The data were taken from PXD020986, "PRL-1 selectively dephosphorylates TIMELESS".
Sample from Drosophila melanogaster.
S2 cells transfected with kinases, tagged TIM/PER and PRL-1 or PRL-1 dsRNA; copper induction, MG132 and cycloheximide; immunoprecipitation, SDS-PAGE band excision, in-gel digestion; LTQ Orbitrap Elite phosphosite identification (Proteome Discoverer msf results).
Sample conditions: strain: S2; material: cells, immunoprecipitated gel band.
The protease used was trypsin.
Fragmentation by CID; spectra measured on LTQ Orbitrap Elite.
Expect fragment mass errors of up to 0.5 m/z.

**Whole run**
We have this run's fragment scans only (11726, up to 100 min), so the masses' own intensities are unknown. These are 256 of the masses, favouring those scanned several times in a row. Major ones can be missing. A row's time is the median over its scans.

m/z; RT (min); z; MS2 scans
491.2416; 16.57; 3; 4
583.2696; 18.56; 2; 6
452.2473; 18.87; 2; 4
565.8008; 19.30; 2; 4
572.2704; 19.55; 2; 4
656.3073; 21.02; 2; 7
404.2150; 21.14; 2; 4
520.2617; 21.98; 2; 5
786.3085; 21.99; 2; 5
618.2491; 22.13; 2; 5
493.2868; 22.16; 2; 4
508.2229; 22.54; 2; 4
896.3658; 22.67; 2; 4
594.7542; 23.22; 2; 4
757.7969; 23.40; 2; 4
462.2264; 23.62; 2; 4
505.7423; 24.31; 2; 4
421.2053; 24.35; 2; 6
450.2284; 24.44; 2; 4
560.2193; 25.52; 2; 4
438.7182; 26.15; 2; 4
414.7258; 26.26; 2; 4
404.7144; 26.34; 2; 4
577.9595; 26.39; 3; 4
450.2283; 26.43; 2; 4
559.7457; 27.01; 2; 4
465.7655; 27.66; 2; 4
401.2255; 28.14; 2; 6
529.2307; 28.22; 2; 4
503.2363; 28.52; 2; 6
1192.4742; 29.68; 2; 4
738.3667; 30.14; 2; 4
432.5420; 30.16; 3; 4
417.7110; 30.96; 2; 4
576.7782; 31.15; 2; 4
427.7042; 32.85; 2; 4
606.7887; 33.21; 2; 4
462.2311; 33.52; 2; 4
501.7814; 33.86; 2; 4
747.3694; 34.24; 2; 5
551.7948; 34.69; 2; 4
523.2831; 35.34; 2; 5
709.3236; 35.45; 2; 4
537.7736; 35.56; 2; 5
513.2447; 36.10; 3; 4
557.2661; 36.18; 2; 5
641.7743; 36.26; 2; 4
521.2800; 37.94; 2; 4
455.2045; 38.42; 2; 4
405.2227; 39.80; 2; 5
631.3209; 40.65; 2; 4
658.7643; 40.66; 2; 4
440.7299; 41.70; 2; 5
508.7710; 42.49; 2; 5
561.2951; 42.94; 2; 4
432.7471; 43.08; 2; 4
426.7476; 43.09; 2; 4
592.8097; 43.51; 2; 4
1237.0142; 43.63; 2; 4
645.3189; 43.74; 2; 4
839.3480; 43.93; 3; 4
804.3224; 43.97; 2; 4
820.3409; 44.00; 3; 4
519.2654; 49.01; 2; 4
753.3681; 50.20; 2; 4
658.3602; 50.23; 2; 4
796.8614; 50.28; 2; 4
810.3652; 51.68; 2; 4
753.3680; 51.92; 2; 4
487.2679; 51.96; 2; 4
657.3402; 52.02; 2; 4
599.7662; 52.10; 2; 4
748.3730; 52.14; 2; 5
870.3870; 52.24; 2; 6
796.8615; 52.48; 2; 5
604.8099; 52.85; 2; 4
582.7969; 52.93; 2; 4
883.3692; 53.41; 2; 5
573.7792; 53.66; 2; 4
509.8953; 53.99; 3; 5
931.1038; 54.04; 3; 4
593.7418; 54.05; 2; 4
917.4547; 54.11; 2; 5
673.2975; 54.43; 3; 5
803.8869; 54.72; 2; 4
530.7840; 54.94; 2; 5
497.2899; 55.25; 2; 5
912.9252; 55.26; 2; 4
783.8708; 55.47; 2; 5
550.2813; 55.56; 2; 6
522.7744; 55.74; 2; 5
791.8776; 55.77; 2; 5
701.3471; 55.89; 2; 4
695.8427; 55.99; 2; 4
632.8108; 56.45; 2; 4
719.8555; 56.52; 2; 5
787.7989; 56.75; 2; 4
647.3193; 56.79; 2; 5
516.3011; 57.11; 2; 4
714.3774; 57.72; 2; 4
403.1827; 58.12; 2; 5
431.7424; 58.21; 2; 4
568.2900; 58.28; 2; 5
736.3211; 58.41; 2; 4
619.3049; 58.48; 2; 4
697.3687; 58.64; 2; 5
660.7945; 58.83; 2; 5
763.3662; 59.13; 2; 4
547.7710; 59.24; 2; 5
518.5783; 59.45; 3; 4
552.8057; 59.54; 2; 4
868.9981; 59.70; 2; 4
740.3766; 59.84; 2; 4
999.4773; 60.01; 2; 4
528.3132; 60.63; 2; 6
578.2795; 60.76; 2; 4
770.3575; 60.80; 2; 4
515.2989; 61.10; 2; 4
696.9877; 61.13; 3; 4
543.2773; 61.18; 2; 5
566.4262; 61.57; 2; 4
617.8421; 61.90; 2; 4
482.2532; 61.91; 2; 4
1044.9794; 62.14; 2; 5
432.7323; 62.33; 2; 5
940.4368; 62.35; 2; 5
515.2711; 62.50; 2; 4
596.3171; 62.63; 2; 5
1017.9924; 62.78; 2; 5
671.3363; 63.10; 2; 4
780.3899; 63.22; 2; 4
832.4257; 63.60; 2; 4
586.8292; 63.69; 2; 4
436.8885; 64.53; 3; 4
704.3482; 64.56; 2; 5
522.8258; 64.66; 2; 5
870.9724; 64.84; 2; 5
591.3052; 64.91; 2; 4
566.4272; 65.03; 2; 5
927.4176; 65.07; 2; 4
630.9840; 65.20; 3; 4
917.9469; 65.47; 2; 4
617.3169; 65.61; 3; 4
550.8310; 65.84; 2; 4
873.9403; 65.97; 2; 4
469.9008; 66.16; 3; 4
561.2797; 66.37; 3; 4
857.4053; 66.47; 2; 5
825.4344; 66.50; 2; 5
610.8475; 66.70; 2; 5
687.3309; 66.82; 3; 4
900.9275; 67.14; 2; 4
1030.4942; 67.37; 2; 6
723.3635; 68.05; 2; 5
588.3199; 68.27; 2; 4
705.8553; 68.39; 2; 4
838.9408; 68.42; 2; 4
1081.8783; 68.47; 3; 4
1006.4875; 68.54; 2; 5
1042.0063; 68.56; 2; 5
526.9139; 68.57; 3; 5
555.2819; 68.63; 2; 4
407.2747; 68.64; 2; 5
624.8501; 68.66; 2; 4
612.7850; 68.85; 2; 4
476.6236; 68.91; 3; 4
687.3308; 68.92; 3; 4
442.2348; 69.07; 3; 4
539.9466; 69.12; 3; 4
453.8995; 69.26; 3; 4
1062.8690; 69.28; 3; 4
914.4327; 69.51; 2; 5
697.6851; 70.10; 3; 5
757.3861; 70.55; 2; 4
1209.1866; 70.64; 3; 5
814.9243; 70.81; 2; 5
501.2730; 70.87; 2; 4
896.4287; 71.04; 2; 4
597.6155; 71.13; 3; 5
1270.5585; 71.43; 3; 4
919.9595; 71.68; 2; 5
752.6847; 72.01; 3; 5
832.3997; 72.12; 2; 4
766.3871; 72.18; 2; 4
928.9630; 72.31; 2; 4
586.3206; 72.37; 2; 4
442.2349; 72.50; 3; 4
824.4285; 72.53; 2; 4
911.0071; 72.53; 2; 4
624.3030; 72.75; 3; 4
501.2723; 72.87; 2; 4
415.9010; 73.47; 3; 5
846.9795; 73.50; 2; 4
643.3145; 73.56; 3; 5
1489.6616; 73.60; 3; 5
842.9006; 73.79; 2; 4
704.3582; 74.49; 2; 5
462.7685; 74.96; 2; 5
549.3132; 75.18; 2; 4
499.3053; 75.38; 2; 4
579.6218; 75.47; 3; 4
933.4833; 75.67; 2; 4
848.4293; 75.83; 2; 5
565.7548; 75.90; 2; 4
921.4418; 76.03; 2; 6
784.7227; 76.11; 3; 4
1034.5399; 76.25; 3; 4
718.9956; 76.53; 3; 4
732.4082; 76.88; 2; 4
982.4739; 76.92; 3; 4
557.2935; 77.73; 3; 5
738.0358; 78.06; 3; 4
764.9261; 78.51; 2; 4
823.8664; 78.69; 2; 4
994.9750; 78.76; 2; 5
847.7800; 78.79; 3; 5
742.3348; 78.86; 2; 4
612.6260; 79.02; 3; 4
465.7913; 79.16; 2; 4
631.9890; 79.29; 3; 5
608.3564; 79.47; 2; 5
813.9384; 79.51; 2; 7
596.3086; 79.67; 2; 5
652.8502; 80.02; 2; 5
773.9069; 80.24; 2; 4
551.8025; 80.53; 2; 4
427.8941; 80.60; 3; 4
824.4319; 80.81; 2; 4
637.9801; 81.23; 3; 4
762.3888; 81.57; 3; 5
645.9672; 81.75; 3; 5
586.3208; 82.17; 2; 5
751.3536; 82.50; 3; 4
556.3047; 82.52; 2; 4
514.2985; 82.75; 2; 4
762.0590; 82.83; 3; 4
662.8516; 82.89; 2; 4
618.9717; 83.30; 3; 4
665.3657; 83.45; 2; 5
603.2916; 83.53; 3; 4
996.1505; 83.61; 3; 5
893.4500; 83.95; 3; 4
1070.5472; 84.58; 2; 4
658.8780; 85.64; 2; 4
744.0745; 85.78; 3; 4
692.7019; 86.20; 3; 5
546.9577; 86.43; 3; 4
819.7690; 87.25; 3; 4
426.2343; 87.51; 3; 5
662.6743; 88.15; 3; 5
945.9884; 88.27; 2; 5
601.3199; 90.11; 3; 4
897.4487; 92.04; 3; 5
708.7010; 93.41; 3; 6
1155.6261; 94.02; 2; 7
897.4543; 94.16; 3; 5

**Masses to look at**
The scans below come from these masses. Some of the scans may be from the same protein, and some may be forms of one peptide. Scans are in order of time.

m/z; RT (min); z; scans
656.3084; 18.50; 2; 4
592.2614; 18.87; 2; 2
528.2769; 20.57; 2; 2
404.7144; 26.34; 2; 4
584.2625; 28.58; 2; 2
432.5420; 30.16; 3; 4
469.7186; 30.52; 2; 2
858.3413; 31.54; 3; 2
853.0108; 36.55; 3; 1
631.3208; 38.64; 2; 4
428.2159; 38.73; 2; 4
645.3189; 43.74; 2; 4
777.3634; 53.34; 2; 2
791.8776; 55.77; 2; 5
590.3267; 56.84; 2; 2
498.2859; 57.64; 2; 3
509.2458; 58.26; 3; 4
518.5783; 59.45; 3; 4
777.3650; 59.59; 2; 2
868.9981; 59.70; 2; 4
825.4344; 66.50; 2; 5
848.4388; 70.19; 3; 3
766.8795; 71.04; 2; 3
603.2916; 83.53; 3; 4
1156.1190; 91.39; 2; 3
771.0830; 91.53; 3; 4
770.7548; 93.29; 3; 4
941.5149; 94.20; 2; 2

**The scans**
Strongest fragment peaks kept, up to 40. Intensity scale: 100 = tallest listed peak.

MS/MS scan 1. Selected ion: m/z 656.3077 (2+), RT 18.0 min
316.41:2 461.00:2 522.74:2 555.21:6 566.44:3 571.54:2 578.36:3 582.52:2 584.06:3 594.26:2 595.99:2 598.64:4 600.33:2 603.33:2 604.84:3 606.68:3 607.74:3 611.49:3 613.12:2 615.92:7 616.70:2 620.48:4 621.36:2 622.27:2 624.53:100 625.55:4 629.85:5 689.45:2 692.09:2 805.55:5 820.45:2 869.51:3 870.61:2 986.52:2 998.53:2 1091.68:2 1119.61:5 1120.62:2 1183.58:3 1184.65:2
Peak identities: 869.51 = y7; 998.53 = y8 +E; 1183.58 = y10 +GQ; 1119.61 = b10-H2O; 870.61 = y7 isotope; 1184.65 = y10 isotope
Putative peptide: KGQEYQNAM[Oxidation]AR, probability 90%
Source protein: Protein timeless (tim, P49021)

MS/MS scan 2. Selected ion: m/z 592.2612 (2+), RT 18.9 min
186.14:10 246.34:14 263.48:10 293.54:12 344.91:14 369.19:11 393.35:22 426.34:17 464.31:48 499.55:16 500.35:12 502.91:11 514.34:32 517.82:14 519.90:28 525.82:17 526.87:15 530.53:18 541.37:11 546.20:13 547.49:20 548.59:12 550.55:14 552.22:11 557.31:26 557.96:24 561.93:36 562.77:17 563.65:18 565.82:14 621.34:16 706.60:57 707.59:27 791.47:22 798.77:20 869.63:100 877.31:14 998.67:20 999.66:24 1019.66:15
Peak identities: 246.34 = y2 +AR; 393.35 = y3 +M[Oxidation]; 464.31 = y4 +A; 706.60 = y6 +QN; 869.63 = y7 +Y; 998.67 = y8 +E; 186.14 = b2 +GQ; 791.47 = b7; 707.59 = y6 isotope
Putative peptide: GQEYQNAM[Oxidation]AR, probability 99%
Source protein: Protein timeless (tim, P49021)

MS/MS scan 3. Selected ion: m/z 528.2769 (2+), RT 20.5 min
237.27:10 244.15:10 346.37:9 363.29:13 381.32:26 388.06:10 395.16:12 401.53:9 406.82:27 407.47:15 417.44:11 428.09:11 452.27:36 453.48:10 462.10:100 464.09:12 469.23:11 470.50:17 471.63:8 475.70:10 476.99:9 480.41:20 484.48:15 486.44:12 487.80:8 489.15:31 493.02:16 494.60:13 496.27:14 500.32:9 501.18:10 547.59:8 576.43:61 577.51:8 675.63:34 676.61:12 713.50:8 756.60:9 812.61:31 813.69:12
Peak identities: 576.43 = y5; 675.63 = y6 +V; 812.61 = y7 +H; 406.82 = y7 2+; 244.15 = b2 +DQ; 381.32 = b3 +H; 480.41 = b4 +V; 363.29 = b3-H2O; 577.51 = y5 isotope; 676.61 = y6 isotope; 813.69 = y7 isotope
Putative peptide: DQHVSTLQK, probability 99%
Source protein: Protein timeless (tim, P49021)

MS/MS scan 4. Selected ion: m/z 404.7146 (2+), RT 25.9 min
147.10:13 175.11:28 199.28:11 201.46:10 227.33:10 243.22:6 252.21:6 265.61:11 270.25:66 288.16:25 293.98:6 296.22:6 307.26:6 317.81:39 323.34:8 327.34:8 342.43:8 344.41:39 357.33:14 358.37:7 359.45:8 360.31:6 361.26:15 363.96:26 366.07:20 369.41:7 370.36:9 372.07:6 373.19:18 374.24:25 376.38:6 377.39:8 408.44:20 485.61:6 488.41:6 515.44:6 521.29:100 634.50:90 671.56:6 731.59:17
Peak identities: 521.29 = y4; 634.50 = y5 +L; 317.81 = y5 2+; 361.26 = y6 2+ +S; 175.11 = b2 +SS; 288.16 = b3 +L; 515.44 = b5 +IN; 270.25 = b3-H2O; 147.10 = y1 or a2
Putative peptide: SSLINM[Oxidation]K, probability 99%
Source protein: Protein timeless (tim, P49021)

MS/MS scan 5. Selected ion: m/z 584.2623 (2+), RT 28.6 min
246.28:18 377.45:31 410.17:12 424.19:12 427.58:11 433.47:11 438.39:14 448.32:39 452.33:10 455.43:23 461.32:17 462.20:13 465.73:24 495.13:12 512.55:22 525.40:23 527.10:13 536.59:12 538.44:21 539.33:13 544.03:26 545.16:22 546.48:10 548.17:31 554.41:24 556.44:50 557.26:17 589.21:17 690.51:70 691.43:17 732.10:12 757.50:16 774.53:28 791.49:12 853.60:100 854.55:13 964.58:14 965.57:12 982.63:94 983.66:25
Compared with scan 2, the neutral mass is about 16.00 Da lighter. Shared peaks include scan 2's b7 and y2. Shifted by that mass: scan 2's y3 to 377.45, y4 to 448.32, y6 to 690.51, y7 to 853.60, y8 to 982.63.
Peak identities: 246.28 = y2 +AR; 377.45 = y3 +M; 448.32 = y4 +A; 690.51 = y6 +QN; 853.60 = y7 +Y; 427.58 = y7 2+; 982.63 = y8 +E; 791.49 = b7; 964.58 = y8-H2O; 461.32 = b4-NH3; 774.53 = b7-NH3; 691.43 = y6 isotope; 854.55 = y7 isotope; 983.66 = y8 isotope
Putative peptide: GQEYQNAMAR, probability 99%
Source protein: Protein timeless (tim, P49021)

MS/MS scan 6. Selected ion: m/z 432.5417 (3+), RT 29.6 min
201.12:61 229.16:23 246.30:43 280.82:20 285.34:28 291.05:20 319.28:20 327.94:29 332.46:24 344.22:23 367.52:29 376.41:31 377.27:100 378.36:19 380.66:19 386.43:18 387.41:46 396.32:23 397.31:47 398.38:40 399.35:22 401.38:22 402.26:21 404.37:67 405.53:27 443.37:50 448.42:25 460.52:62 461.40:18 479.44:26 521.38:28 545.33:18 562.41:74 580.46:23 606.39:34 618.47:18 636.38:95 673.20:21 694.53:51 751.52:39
Compared with scan 5, the neutral mass is about 128.09 Da heavier. Shared peaks include scan 5's y2, y3 and y4.
Peak identities: 246.30 = y2 +AR; 377.27 = y3 +M; 448.42 = y4 +A; 562.41 = y5 +N; 443.37 = b4; 606.39 = b5 +Y; 460.52 = b8 2+ +QNA; 545.33 = y5-NH3; 378.36 = y3 isotope
Putative peptide: KGQEYQNAMAR, probability 99%
Source protein: Protein timeless (tim, P49021)

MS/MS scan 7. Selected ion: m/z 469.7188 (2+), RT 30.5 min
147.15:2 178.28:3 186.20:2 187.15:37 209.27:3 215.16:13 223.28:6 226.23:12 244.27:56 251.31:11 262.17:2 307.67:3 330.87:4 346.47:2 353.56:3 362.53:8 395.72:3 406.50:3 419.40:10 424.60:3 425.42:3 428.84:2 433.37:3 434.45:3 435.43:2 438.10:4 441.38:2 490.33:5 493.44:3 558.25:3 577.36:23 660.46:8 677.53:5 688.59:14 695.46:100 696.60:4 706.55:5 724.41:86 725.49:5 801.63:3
Peak identities: 147.15 = y1 +K; 262.17 = y2 +D; 490.33 = y4 +PM; 577.36 = y5 +S; 724.41 = y6 +M[Oxidation]; 419.40 = y7 2+ +I; 215.16 = b2 +TI; 677.53 = b6; 244.27 = y2-H2O; 187.15 = a2; 725.49 = y6 isotope
Putative peptide: TIM[Oxidation]SPMDK, probability 95%
Source protein: Protein timeless (tim, P49021)

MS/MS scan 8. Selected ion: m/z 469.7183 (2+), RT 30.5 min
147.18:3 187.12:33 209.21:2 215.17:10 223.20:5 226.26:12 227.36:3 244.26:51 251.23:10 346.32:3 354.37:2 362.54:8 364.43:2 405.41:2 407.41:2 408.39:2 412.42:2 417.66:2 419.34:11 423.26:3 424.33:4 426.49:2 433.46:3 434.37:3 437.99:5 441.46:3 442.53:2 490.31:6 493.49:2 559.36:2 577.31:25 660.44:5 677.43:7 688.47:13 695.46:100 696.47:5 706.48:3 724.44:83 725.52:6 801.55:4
Same precursor as scan 7 and at about the same time. Recurring here: that scan's b2, b6, y1, y4, y5, y6 and y7 2+.
Peak identities: 147.18 = y1 +K; 490.31 = y4 +PMD; 577.31 = y5 +S; 724.44 = y6 +M[Oxidation]; 362.54 = y6 2+; 419.34 = y7 2+ +I; 215.17 = b2 +TI; 677.43 = b6; 244.26 = y2-H2O; 559.36 = y5-H2O; 706.48 = y6-H2O; 187.12 = a2; 725.52 = y6 isotope
Putative peptide: TIM[Oxidation]SPMDK, probability 99%
Source protein: Protein timeless (tim, P49021)

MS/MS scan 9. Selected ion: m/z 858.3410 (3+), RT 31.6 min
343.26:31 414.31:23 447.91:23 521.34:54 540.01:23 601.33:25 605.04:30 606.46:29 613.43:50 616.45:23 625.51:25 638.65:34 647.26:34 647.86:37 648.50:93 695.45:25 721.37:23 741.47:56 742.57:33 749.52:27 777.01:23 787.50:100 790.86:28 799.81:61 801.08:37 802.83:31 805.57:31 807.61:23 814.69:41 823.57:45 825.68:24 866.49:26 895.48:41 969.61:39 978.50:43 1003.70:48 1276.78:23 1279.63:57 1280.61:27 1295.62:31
Peak identities: 605.04 = y6; 807.61 = y8 +SD; 447.91 = y9 2+ +S; 647.86 = y13 2+; 799.81 = y16 2+ +TSD; 1279.63 = b13; 601.33 = b7-H2O; 1280.61 = b13 isotope
Putative peptide: QGSGDSSPM[Oxidation]LTSDPTSDSSDN[Deamidated]GSNGR, probability 30% or QGSGDSSPM[Oxidation]LTSDPTSDSSDNGSN[Deamidated]GR, probability 20% or QGSGDSSP[Oxidation]MLTSDPTSDSSDNGSN[Deamidated]GR, probability 5%
These differ only in where the modification sits.
Source protein: Protein timeless (tim, P49021), if the peptide is right

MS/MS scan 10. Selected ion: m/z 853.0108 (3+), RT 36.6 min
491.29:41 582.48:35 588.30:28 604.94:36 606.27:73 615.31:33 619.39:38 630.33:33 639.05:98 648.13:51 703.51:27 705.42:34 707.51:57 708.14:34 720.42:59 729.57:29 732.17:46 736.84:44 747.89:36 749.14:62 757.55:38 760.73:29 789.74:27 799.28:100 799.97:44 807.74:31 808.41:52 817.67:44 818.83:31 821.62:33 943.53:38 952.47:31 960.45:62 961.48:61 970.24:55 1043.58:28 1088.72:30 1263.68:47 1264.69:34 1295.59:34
Peak identities: 491.29 = y5; 720.42 = y7 +DN; 648.13 = y13 2+; 705.42 = y14 2+ +D; 749.14 = y15 2+ +S; 799.28 = y16 2+ +T; 970.24 = y19 2+ +PML; 619.39 = b7; 960.45 = b10 +PML; 1263.68 = b13 +TSD; 588.30 = y6-NH3; 703.51 = y7-NH3; 1043.58 = b11-H2O; 1264.69 = b13 isotope
Putative peptide: QGSGDSSPMLTSDPTSDSSDNGSN[Deamidated]GR, probability 75% or QGSGDSSPMLTSDPTSDSSDN[Deamidated]GSNGR, probability 10%
These differ only in where the modification sits.
Source protein: Protein timeless (tim, P49021)

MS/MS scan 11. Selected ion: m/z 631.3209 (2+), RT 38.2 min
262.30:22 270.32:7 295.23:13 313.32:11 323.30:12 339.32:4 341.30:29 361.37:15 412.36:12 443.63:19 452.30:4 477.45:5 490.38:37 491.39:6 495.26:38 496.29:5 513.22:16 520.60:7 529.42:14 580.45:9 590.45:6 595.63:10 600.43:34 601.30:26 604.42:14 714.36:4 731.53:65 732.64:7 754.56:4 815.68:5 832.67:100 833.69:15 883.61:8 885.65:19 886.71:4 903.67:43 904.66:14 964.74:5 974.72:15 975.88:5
Peak identities: 262.30 = y2 +SR; 361.37 = y3 +V; 490.38 = y4 +E; 731.53 = y6 +LQ; 832.67 = y7 +T; 903.67 = y8 +A; 452.30 = y8 2+; 974.72 = y9 +A; 600.43 = y5-H2O; 815.68 = y7-NH3; 885.65 = y8-H2O; 529.42 = y10-H2O 2+; 270.32 = b3-H2O; 341.30 = b4-H2O; 412.36 = b5-H2O; 754.56 = b8-H2O; 883.61 = b9-H2O; 491.39 = y4 isotope; 732.64 = y6 isotope; 833.69 = y7 isotope; 886.71 = y8-H2O isotope; 904.66 = y8 isotope; 975.88 = y9 isotope
Putative peptide: EGTAATLQEVSR, probability 99%
Source protein: Protein timeless (tim, P49021)

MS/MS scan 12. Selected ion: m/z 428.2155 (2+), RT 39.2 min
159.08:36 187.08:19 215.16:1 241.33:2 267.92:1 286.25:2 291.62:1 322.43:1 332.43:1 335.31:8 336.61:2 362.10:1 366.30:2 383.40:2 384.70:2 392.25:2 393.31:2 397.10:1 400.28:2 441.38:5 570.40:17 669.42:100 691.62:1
Peak identities: 441.38 = y3 +YMK; 570.40 = y4 +E; 669.42 = y5 +V; 335.31 = y5 2+; 187.08 = b2 +SV; 159.08 = a2
Putative peptide: SVVEYMK, probability 98%
Source protein: Protein timeless (tim, P49021)

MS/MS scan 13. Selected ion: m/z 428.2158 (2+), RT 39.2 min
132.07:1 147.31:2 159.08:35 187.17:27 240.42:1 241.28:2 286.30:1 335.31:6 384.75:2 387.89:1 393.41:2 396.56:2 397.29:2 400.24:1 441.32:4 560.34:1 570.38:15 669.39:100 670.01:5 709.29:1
Same precursor as scan 12 and at about the same time. Shared peaks include that scan's b2, y3, y4, y5 and y5 2+.
Peak identities: 441.32 = y3 +YMK; 570.38 = y4 +E; 669.39 = y5 +V; 335.31 = y5 2+; 384.75 = y6 2+ +V; 187.17 = b2 +SV; 286.30 = b3 +V; 397.29 = b4-H2O; 560.34 = b5-H2O; 159.08 = a2
Putative peptide: SVVEYMK, probability 99%
Source protein: Protein timeless (tim, P49021)

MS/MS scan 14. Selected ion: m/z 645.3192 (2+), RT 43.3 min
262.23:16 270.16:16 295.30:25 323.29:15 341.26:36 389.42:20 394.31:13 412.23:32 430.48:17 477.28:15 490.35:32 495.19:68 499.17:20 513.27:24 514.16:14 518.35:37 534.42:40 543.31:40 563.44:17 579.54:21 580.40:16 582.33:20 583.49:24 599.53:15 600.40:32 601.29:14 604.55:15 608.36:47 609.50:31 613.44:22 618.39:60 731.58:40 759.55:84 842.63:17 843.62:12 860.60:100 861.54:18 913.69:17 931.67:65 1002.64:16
Peak identities: 262.23 = y2 +SR; 490.35 = y4 +EV; 618.39 = y5 +Q; 731.58 = y6 +L; 860.60 = y7 +T[Formyl]; 931.67 = y8 +A; 1002.64 = y9 +A; 600.40 = y5-H2O; 842.63 = y7-H2O; 913.69 = y8-H2O; 270.16 = b3-H2O; 341.26 = b4-H2O; 412.23 = b5-H2O; 601.29 = y5-H2O isotope; 843.62 = y7-H2O isotope; 861.54 = y7 isotope
Putative peptide: EGTAAT[Formyl]LQEVSR, probability 45% or EGTAATLQEVS[Formyl]R, probability 15%
These differ only in where the modification sits.
Source protein: Protein timeless (tim, P49021), if the peptide is right

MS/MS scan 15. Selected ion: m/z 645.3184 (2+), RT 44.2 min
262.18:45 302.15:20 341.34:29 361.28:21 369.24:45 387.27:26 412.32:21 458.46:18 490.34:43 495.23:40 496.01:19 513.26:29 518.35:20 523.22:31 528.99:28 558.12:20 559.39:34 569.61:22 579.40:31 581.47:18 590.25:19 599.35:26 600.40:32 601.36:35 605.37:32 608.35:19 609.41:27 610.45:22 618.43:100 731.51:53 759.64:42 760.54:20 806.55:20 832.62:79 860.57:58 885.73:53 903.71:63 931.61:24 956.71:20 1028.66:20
Against scan 11, this peptide measures about 27.99 Da heavier. Recurring here: scan 11's y2, y3, y4, y6, y7 and y8.
Peak identities: 262.18 = y2 +SR; 361.28 = y3 +V; 490.34 = y4 +E; 618.43 = y5 +Q; 731.51 = y6 +L; 832.62 = y7 +T; 903.71 = y8 +A; 387.27 = b4; 458.46 = b5 +A; 559.39 = b6 +T; 1028.66 = b10; 956.71 = y9-H2O; 369.24 = b4-H2O
Putative peptide: [Formyl]-EGTAATLQEVSR, probability 55% or EGT[Formyl]AATLQEVSR, probability 25%
These differ only in where the modification sits.
Source protein: Protein timeless (tim, P49021), if the peptide is right

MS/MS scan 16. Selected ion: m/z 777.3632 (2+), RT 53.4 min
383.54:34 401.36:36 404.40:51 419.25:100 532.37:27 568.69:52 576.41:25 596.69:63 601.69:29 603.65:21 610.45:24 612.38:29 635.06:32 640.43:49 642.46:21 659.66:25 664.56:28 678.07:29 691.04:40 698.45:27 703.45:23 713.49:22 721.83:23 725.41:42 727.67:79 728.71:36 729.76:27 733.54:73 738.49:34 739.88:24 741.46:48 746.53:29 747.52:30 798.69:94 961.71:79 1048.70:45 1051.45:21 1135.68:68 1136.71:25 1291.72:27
Peak identities: 404.40 = y4; 640.43 = y6 +HV; 727.67 = y7 +S; 798.69 = y8 +A; 961.71 = y9 +Y; 1048.70 = y10 +S; 1135.68 = y11 +S; 568.69 = y11 2+; 419.25 = b3 +[Formyl]-FNE; 1051.45 = b9; 401.36 = b3-H2O; 576.41 = b5-NH3; 738.49 = b6-H2O; 1291.72 = b12-NH3; 728.71 = y7 isotope; 1136.71 = y11 isotope
Putative peptide: [Formyl]-FNESSYASHVSAVK, probability 65%
Source protein: Protein timeless (tim, P49021), if the peptide is right

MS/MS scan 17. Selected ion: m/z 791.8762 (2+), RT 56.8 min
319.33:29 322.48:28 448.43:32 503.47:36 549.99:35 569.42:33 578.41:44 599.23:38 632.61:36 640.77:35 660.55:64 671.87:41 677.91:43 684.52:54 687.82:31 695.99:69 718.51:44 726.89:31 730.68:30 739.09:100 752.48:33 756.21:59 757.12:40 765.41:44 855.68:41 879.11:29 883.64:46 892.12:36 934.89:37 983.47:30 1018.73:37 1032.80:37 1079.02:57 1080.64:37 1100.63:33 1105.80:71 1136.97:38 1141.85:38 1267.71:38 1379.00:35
Peak identities: 503.47 = y5; 855.68 = y8 +ASH[Carbamidomethyl]; 1018.73 = y9 +Y; 1105.80 = y10 +S; 718.51 = y13 2+ +NES; 1080.64 = b9
Putative peptide: FNESSYASH[Carbamidomethyl]VSAVK, probability 20% or [Carbamidomethyl]-FNESSYASHVSAVK, probability 10%
These differ only in where the modification sits.
Source protein: Protein timeless (tim, P49021), if the peptide is right

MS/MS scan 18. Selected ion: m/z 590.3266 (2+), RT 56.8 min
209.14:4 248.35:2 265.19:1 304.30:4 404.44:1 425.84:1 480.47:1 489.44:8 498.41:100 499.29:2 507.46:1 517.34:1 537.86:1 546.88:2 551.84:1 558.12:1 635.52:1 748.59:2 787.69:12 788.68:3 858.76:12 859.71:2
Peak identities: 248.35 = y2 +TK; 489.44 = y4 +QL; 787.69 = y7 +GQL; 858.76 = y8 +A; 498.41 = y9 2+ +H; 546.88 = y10 2+ +P; 304.30 = b3-H2O; 788.68 = y7 isotope; 859.71 = y8 isotope
Putative peptide: SPHAGQLQLTK, probability 99%
Source protein: Protein timeless (tim, P49021)

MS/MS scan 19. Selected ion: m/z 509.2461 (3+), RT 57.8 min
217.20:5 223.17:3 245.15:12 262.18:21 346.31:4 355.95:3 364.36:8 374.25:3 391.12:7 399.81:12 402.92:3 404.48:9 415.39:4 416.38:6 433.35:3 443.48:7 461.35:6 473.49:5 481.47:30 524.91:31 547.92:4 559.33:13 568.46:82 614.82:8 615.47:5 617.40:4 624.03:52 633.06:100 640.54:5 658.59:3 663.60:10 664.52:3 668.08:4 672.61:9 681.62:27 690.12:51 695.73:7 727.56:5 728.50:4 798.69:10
Peak identities: 404.48 = y4; 640.54 = y6 +HV; 727.56 = y7 +S; 364.36 = y7 2+; 798.69 = y8 +A; 399.81 = y8 2+; 481.47 = y9 2+ +Y; 524.91 = y10 2+ +S; 568.46 = y11 2+ +S; 633.06 = y12 2+ +E; 690.12 = y13 2+ +N; 262.18 = b2 +FN; 559.33 = y11-H2O 2+; 624.03 = y12-H2O 2+; 245.15 = b2-NH3; 374.25 = b3-NH3; 461.35 = b4-NH3; 681.62 = b13-H2O 2+ or y13-NH3 2+
Putative peptide: FNESSYASHVSAVK, probability 99%
Source protein: Protein timeless (tim, P49021)

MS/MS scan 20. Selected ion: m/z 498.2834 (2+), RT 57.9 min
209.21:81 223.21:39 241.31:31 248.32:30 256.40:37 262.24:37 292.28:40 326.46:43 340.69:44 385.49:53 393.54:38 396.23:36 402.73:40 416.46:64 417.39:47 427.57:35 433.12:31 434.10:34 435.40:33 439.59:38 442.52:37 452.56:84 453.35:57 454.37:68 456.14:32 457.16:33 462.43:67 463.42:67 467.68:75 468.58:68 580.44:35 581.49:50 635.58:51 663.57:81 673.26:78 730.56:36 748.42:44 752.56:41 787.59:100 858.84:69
Against scan 18, this peptide measures about 184.09 Da lighter. Recurring here: that scan's y2, y7 and y8.
Peak identities: 248.32 = y2 +TK; 730.56 = y6; 787.59 = y7 +G; 858.84 = y8 +A; 209.21 = b2 +HA; 748.42 = b7
Putative peptide: HAGQLQLTK, probability 98%
Source protein: Protein timeless (tim, P49021)

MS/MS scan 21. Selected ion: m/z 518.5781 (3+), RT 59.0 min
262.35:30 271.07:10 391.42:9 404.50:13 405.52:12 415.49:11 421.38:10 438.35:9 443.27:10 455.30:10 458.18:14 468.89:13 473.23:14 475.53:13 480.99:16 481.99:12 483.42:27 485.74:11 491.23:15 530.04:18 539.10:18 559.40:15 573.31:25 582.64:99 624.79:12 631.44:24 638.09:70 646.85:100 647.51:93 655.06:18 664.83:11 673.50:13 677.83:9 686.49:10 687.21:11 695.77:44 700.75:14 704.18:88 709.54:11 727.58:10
Compared with scan 19, this peptide measures about 28.00 Da heavier. The peaks in common include scan 19's y7. Moved by the same mass, divided by the ion's charge: that scan's y10 2+ to 539.10, y11 2+ to 582.64, y12 2+ to 646.85.
Peak identities: 727.58 = y7; 539.10 = y10 2+ +S[Formyl]YA; 582.64 = y11 2+ +S; 646.85 = y12 2+ +E; 655.06 = b12 2+; 704.18 = y13 2+ or b13 2+
Putative peptide: FNESS[Formyl]YASHVSAVK, probability 55% or FNES[Formyl]SYASHVSAVK, probability 25%
These differ only in where the modification sits.
Source protein: Protein timeless (tim, P49021), if the peptide is right

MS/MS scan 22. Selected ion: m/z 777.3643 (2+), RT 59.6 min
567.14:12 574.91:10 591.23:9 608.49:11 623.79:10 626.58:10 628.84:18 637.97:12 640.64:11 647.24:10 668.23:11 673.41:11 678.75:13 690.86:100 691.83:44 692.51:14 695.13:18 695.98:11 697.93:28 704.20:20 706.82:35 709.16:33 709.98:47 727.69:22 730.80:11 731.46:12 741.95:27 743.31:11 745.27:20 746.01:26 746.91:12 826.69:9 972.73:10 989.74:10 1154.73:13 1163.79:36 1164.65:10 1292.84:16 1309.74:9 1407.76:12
Peak identities: 826.69 = y8; 989.74 = y9 +Y; 1163.79 = y11 +SS; 1292.84 = y12 +E; 647.24 = y12 2+; 704.20 = y13 2+ +N; 1407.76 = b13; 972.73 = y9-NH3; 1164.65 = y11 isotope
Putative peptide: FNESSYASHVS[Formyl]AVK, probability 10% or FNESSYAS[Formyl]HVSAVK, probability 10% or FNESS[Formyl]YASHVSAVK, probability 5% or FNES[Formyl]SYASHVSAVK, probability 5%
These differ only in where the modification sits.
Source protein: Protein timeless (tim, P49021), if the peptide is right

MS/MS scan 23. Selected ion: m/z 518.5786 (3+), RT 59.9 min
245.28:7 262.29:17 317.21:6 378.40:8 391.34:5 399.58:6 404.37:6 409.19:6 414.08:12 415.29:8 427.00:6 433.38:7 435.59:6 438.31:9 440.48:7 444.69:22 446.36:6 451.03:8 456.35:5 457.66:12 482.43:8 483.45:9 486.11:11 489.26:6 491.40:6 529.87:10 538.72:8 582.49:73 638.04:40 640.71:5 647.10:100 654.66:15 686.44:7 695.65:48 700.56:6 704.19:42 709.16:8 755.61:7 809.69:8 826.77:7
Peak identities: 317.21 = y3 +AVK; 404.37 = y4 +S; 378.40 = y7 2+ +S[Formyl]HV; 414.08 = y8 2+ +A; 538.72 = y10 2+ +SY; 582.49 = y11 2+ +S; 647.10 = y12 2+ +E; 262.29 = b2 +FN; 457.66 = b8 2+; 654.66 = b12 2+; 529.87 = y10-H2O 2+; 638.04 = y12-H2O 2+; 704.19 = y13 2+ or b13 2+
Putative peptide: FNESSYAS[Formyl]HVSAVK, probability 45% or FNESS[Formyl]YASHVSAVK, probability 30% or FNES[Formyl]SYASHVSAVK, probability 10%
These differ only in where the modification sits.
Source protein: Protein timeless (tim, P49021)

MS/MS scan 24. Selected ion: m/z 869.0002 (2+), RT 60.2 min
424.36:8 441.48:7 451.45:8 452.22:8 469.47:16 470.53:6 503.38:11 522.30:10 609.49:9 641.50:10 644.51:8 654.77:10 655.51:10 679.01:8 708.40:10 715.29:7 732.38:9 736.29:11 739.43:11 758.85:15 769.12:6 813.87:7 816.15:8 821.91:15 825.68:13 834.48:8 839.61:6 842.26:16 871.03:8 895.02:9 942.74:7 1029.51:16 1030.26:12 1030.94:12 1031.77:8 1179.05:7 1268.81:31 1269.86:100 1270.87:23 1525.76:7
Peak identities: 732.38 = y7; 1029.51 = y10 +PSI; 1268.81 = y13 +PAA; 469.47 = b6; 708.40 = b9 +PAA; 715.29 = y7-NH3; 451.45 = b6-H2O; 441.48 = a6; 609.49 = a8; 470.53 = b6 isotope
Putative peptide: VGGVGVPAAPSITAVTVNK, probability 60%

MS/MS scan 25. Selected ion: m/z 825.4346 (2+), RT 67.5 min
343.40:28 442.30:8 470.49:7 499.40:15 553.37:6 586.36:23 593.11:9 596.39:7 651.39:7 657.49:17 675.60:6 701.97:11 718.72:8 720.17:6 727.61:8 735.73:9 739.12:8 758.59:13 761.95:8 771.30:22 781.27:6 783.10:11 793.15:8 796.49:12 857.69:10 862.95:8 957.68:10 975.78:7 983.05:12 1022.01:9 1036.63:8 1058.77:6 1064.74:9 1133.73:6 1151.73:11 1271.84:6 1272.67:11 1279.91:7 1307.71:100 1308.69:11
Peak identities: -
Putative peptide: no peptide assigned

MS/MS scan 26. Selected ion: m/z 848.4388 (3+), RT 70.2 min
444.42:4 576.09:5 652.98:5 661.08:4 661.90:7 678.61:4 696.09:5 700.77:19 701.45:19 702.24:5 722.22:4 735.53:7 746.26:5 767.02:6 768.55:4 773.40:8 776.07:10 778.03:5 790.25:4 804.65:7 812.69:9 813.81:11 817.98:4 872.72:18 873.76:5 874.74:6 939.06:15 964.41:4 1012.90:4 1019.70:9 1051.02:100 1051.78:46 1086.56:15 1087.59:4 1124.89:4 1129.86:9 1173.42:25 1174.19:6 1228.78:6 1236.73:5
Peak identities: 872.72 = y8; 773.40 = y14 2+; 1051.02 = y19 2+; 700.77 = y19 3+; 1086.56 = y20 2+ +A; 1129.86 = y21 2+ +S; 1173.42 = y22 2+ +S; 873.76 = y8 isotope
Putative peptide: PTSSAPQGC[Carbamidomethyl]LGNEPFKPPPPLPVR, probability 75%
Source protein: Protein timeless (tim, P49021), if the peptide is right

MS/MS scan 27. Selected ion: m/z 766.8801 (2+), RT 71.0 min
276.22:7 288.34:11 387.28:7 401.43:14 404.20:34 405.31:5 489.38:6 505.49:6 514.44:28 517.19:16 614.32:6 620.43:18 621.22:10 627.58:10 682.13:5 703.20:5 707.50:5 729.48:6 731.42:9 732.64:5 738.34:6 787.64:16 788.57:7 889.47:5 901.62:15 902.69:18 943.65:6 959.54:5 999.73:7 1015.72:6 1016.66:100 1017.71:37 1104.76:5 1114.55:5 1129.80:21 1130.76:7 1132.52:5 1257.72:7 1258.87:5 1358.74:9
Peak identities: 288.34 = y2 +LR; 401.43 = y3 +L; 514.44 = y4 +L; 627.58 = y5 +L; 787.64 = y6 +C[Carbamidomethyl]; 902.69 = y7 +N[Deamidated]; 1016.66 = y8 +N; 1129.80 = y9 +I; 1257.72 = y10 +Q; 276.22 = b2 +C[Carbamidomethyl]D; 404.20 = b3 +Q; 517.19 = b4 +I; 1132.52 = b9; 1358.74 = b11 +LL; 999.73 = y8-NH3; 387.28 = b3-NH3; 614.32 = b5-NH3; 729.48 = b6-NH3; 889.47 = b7-NH3; 1114.55 = b9-H2O; 489.38 = a4; 405.31 = b3 isotope; 788.57 = y6 isotope; 1017.71 = y8 isotope; 1130.76 = y9 isotope; 1258.87 = y10 isotope
Putative peptide: C[Carbamidomethyl]DQINN[Deamidated]C[Carbamidomethyl]LLLLR, probability 50% or C[Carbamidomethyl]DQIN[Deamidated]NC[Carbamidomethyl]LLLLR, probability 50%
These differ only in where the modification sits.
Source protein: Protein timeless (tim, P49021)

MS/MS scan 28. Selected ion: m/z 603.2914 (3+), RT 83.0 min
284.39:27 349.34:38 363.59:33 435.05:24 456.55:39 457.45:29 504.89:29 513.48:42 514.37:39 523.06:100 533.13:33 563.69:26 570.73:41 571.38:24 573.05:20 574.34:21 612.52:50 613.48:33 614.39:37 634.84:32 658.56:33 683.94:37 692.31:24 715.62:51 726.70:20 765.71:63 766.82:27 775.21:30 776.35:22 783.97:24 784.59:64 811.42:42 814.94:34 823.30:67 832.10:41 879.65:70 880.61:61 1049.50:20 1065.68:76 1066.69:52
Peak identities: 765.71 = y6; 879.65 = y7 +N; 1065.68 = y8 +W; 658.56 = y10 2+ +HI; 715.62 = y11 2+ +N; 783.97 = y12 2+ +H; 612.52 = b5-H2O; 726.70 = b6-NH3; 766.82 = y6 isotope; 1066.69 = y8 isotope
Putative peptide: QLHNHIWNNQNFDK, probability 98%
Source protein: Timeless (timeless, A4IE79)

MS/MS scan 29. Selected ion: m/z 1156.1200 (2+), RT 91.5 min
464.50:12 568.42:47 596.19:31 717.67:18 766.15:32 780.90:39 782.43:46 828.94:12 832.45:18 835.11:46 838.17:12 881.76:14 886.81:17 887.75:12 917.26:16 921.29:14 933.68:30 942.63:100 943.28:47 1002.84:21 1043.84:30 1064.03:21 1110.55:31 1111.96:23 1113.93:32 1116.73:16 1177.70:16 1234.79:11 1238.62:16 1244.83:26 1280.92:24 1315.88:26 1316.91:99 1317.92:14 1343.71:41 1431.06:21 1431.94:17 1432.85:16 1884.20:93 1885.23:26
Peak identities: 886.81 = y8; 1116.73 = y10 +DD; 1244.83 = y11 +K; 1315.88 = y12 +A; 1431.06 = y13 +N[Deamidated]; 780.90 = y14 2+ +E; 881.76 = b8; 1177.70 = b11-H2O; 887.75 = y8 isotope; 1431.94 = y13 isotope
Putative peptide: SDLIPLLEN[Deamidated]AKDDAVLESVIR, probability 60%
Source protein: Protein timeless (tim, P49021), if the peptide is right

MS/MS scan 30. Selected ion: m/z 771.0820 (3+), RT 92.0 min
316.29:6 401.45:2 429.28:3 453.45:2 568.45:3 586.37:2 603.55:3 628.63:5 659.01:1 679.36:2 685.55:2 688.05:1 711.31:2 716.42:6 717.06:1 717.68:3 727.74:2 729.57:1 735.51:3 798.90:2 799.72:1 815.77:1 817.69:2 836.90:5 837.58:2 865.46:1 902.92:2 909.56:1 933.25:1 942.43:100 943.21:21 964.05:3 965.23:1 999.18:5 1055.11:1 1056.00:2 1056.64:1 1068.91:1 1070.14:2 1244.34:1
Peak identities: 603.55 = y5; 716.42 = y6 +L; 836.90 = y15 2+; 942.43 = y17 2+ +PL; 628.63 = y17 3+; 316.29 = b3 +SDL; 429.28 = b4 +I; 401.45 = a4
Putative peptide: SDLIPLLEN[Deamidated]AKDDAVLESVIR, probability 60%
Source protein: Protein timeless (tim, P49021), if the peptide is right

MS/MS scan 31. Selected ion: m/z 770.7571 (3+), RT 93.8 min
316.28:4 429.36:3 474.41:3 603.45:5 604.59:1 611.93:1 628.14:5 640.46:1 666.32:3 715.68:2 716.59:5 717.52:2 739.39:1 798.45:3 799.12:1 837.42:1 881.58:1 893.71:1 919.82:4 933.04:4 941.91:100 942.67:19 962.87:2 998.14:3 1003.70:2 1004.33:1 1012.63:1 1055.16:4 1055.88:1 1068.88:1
Peak identities: 474.41 = y4; 603.45 = y5 +E; 716.59 = y6 +L; 941.91 = y17 2+; 628.14 = y17 3+; 998.14 = y18 2+ +I; 316.28 = b3 +SDL; 429.36 = b4 +I; 881.58 = b8; 962.87 = b18 2+; 604.59 = y5 isotope; 717.52 = y6 isotope
Putative peptide: SDLIPLLENAKDDAVLESVIR, probability 90%
Source protein: Protein timeless (tim, P49021)

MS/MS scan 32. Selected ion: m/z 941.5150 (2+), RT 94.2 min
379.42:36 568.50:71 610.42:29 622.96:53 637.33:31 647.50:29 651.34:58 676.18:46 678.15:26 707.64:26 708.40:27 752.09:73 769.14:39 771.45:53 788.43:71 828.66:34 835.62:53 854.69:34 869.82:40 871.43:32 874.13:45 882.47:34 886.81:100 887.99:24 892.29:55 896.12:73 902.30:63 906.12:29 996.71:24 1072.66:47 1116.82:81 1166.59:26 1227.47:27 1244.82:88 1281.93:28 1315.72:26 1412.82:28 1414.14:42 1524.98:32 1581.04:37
Peak identities: 886.81 = y8; 1116.82 = y10 +DD; 1244.82 = y11 +K; 622.96 = y11 2+; 1315.72 = y12 +A; 996.71 = b9; 1166.59 = b11 +AV; 854.69 = b16 2+; 1412.82 = y13-NH3; 610.42 = a6; 887.99 = y8 isotope
Putative peptide: PLLENAKDDAVLESVIR, probability 80%
Source protein: Protein timeless (tim, P49021), if the peptide is right

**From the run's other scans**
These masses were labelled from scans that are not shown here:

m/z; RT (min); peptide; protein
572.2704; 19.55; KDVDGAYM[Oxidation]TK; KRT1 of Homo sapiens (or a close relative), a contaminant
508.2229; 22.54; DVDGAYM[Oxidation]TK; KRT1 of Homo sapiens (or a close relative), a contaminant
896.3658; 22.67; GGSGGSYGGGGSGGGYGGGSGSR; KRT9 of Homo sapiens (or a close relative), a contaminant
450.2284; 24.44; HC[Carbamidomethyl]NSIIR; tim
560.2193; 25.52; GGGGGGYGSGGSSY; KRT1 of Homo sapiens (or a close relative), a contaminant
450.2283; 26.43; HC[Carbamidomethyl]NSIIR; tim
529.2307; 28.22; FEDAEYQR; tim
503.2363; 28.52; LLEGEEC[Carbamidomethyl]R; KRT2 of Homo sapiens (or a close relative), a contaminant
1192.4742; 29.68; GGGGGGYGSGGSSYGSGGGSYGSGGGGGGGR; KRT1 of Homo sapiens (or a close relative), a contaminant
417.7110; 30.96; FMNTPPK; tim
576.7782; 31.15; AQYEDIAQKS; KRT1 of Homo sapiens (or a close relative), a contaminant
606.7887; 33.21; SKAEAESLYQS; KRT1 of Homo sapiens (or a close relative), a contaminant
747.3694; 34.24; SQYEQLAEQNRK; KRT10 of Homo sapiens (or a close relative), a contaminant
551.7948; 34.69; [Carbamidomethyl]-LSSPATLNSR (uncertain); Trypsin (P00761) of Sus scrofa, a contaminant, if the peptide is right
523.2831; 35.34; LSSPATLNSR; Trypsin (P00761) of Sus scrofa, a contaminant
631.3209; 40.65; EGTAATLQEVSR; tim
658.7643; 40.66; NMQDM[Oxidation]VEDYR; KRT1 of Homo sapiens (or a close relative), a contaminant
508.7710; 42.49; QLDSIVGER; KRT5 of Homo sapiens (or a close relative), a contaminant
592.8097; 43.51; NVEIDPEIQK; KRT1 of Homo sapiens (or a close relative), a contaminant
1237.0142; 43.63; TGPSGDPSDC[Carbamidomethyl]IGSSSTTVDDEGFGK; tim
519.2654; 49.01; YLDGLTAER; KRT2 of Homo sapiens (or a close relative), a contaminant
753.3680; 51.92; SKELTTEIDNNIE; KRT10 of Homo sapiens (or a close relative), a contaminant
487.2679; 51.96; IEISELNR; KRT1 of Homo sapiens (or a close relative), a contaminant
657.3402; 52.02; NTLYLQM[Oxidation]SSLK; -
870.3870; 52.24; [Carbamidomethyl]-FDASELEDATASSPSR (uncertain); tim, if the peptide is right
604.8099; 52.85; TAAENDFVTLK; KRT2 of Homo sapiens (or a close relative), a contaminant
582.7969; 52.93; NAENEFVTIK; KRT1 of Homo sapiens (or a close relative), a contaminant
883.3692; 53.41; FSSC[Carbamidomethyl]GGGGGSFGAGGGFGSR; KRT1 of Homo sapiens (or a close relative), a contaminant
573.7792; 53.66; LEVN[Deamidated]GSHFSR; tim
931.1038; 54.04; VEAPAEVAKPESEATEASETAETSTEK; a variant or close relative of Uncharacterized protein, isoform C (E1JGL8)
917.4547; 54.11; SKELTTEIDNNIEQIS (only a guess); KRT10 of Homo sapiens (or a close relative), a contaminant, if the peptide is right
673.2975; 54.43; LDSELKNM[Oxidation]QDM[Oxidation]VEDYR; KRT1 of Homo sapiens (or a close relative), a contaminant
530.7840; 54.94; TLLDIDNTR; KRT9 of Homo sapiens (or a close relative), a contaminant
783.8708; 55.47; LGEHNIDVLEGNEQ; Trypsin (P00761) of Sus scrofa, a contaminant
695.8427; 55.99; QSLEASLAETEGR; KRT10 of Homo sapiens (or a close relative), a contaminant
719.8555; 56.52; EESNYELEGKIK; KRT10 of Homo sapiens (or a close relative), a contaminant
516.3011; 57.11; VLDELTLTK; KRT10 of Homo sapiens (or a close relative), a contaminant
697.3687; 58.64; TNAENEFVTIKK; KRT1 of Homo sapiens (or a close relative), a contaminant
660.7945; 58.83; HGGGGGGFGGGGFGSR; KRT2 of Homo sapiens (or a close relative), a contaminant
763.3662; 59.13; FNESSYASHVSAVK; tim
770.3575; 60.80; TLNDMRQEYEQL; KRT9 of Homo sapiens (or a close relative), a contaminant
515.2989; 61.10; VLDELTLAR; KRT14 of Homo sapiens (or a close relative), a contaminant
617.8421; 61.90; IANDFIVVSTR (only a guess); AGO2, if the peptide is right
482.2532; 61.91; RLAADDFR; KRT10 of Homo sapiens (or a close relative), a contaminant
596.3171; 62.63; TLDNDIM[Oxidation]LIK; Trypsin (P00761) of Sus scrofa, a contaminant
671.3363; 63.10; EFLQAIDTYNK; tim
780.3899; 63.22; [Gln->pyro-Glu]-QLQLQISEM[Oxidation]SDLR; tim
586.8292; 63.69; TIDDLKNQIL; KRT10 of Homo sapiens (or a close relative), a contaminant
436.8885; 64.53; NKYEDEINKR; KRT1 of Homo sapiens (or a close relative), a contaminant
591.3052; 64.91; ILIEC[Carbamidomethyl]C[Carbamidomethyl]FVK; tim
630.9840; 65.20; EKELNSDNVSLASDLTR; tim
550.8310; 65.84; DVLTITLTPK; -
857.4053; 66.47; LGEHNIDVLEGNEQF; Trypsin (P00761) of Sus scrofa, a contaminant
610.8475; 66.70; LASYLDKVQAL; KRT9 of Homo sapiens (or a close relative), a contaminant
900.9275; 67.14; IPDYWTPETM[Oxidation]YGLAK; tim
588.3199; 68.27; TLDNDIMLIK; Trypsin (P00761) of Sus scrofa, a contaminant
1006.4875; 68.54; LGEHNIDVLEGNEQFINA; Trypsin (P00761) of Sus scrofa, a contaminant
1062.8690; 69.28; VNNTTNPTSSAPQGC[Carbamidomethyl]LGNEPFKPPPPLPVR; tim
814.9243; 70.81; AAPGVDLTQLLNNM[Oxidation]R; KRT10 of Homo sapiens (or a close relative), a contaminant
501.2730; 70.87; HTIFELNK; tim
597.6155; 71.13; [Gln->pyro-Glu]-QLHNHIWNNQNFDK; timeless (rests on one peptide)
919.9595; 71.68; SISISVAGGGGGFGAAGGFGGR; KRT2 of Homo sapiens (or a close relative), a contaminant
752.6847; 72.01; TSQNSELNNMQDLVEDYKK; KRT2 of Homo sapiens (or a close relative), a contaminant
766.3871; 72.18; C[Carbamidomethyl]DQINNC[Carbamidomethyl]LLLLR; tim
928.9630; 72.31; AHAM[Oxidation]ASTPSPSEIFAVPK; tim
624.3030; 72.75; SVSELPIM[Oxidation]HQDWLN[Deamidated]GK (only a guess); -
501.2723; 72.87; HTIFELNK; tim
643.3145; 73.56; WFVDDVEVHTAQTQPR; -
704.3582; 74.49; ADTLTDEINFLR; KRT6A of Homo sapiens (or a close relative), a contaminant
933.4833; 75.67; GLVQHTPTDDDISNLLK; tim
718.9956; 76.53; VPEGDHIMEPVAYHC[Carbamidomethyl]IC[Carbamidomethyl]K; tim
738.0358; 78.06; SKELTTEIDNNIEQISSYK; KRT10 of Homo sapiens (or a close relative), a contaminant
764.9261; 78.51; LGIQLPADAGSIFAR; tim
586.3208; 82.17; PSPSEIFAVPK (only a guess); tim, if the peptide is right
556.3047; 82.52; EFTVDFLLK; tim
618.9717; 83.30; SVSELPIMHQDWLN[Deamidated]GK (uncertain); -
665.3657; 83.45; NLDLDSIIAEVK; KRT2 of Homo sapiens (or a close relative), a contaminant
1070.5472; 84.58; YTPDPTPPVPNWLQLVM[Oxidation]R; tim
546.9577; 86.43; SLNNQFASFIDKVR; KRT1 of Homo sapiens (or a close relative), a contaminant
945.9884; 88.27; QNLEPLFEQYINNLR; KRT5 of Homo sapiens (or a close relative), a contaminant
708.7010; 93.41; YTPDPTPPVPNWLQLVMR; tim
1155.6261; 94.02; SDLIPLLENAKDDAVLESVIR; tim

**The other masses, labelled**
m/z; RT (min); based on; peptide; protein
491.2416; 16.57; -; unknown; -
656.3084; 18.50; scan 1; KGQEYQNAM[Oxidation]AR; tim
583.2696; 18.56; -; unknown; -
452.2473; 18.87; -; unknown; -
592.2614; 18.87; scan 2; GQEYQNAM[Oxidation]AR; tim
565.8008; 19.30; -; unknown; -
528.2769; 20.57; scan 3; DQHVSTLQK; tim
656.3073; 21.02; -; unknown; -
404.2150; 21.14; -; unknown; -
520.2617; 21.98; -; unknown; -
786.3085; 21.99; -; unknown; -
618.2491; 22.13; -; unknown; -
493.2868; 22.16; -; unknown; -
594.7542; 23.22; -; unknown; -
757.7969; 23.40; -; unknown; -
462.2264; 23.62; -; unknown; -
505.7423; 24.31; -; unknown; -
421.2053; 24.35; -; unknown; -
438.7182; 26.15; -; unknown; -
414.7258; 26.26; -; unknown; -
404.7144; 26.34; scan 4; SSLINM[Oxidation]K; tim
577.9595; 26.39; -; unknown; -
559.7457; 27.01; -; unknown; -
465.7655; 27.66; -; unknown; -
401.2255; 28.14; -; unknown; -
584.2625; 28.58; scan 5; GQEYQNAMAR; tim
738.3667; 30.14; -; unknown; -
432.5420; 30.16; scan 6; KGQEYQNAMAR; tim
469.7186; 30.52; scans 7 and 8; TIM[Oxidation]SPMDK; tim
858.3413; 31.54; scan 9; QGSGDSSPM[Oxidation]LTSDPTSDSSDN[Deamidated]GSNGR (only a guess); tim, if the peptide is right
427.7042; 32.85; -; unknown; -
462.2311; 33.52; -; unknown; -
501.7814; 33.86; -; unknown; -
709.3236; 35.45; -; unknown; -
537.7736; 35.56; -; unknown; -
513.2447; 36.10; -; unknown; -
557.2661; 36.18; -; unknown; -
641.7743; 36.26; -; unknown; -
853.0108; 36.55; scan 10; QGSGDSSPMLTSDPTSDSSDNGSN[Deamidated]GR (site uncertain); tim
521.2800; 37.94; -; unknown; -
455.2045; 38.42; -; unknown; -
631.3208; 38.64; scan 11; EGTAATLQEVSR; tim
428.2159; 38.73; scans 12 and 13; SVVEYMK; tim
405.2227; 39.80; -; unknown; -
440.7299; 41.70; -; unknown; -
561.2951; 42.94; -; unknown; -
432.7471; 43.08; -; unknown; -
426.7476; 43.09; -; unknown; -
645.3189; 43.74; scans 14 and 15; [Formyl]-EGTAATLQEVSR (uncertain); tim, if the peptide is right
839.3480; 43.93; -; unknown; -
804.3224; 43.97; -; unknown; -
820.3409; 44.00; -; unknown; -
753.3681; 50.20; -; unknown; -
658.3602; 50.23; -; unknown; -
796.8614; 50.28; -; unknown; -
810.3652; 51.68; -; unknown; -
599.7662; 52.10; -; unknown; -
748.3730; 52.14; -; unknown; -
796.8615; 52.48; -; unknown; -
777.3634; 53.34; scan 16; [Formyl]-FNESSYASHVSAVK (uncertain); tim, if the peptide is right
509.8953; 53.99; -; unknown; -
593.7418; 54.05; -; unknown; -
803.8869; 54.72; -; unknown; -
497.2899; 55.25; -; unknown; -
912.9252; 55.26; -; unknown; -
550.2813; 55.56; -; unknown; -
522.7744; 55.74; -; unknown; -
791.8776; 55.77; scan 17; FNESSYASH[Carbamidomethyl]VSAVK (only a guess); tim, if the peptide is right
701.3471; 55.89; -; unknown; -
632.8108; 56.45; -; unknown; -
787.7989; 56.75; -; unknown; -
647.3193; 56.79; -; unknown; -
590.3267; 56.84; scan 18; SPHAGQLQLTK; tim
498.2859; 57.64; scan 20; HAGQLQLTK; tim
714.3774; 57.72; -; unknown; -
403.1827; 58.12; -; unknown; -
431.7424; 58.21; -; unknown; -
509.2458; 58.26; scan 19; FNESSYASHVSAVK; tim
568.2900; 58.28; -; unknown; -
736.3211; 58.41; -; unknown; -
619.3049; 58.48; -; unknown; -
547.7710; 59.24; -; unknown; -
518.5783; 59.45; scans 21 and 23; FNESS[Formyl]YASHVSAVK (uncertain); tim, if the peptide is right
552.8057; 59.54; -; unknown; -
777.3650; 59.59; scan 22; FNESSYASHVS[Formyl]AVK (only a guess); tim, if the peptide is right
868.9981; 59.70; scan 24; VGGVGVPAAPSITAVTVNK (uncertain); -
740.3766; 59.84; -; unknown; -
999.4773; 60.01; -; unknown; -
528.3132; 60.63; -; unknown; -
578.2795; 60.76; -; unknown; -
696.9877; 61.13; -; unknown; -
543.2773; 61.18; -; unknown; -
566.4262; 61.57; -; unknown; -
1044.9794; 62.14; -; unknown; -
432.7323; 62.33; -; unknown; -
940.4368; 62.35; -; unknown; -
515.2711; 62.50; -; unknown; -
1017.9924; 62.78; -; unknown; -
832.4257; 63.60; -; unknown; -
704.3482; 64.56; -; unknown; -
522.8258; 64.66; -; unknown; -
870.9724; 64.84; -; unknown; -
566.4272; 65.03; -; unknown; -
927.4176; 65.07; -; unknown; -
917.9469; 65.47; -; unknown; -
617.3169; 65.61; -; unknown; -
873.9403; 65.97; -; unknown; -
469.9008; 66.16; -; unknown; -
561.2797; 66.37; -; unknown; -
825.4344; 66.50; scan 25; unknown; -
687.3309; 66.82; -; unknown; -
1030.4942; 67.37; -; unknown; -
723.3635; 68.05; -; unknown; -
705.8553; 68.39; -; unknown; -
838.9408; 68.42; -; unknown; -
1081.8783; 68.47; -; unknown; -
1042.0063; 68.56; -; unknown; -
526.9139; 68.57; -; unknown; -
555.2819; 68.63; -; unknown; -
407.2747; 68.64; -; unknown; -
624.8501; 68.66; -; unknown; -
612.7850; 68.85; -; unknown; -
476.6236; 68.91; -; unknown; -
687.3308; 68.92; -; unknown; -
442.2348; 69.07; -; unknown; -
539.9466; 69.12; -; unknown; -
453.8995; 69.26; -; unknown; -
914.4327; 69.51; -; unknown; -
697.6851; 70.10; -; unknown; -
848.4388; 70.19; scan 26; PTSSAPQGC[Carbamidomethyl]LGNEPFKPPPPLPVR (uncertain); tim, if the peptide is right
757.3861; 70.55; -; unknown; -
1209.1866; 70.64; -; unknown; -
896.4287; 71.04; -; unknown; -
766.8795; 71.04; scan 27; C[Carbamidomethyl]DQINN[Deamidated]C[Carbamidomethyl]LLLLR (site uncertain); tim
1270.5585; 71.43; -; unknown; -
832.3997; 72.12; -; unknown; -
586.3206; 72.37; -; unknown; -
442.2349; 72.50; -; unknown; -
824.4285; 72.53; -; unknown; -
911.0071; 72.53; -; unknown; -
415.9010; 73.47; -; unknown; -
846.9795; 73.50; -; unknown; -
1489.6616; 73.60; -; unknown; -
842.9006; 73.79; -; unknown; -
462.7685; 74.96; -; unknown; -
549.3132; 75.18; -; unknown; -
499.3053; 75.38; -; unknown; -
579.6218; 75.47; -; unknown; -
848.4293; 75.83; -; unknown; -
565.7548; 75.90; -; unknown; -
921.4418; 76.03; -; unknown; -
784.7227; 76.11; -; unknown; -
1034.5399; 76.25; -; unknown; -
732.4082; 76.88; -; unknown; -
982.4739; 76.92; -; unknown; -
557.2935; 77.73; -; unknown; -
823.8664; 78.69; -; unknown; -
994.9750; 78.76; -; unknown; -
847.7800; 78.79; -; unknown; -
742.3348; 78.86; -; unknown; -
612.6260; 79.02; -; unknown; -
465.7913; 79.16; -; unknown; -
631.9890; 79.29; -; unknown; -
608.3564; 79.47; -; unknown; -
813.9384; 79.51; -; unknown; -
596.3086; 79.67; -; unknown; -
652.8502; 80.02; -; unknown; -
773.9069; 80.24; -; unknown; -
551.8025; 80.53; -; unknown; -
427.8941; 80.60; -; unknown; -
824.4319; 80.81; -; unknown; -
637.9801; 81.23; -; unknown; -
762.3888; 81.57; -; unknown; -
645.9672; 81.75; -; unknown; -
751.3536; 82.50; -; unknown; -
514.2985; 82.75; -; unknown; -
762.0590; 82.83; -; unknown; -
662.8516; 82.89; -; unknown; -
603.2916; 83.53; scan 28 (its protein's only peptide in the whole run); QLHNHIWNNQNFDK; timeless (rests on one peptide)
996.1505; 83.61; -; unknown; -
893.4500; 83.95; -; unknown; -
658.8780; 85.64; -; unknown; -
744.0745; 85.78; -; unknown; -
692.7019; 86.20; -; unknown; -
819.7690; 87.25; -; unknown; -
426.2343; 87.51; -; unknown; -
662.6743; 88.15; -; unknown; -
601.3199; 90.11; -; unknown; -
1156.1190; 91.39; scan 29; SDLIPLLEN[Deamidated]AKDDAVLESVIR (uncertain); tim, if the peptide is right
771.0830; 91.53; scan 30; SDLIPLLEN[Deamidated]AKDDAVLESVIR (uncertain); tim, if the peptide is right
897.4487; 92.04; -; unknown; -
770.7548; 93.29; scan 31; SDLIPLLENAKDDAVLESVIR; tim
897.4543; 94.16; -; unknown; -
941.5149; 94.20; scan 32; PLLENAKDDAVLESVIR (uncertain); tim, if the peptide is right

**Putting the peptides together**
- Scans 1, 2, 3, 4, 5, 6, 7, 8, 10, 11, 12, 13, 18, 19, 20, 23, 27 and 31: 13 peptides of Protein timeless (tim, P49021). These scans cover residues 64-84, 134-140, 154-165, 234-242, 268-293, 301-323, 451-464, 469-479, 542-549 and 563-569 of its 1398 residues. Scans 9, 14, 15, 16, 17, 21, 22, 26, 29, 30 and 32 may belong here too.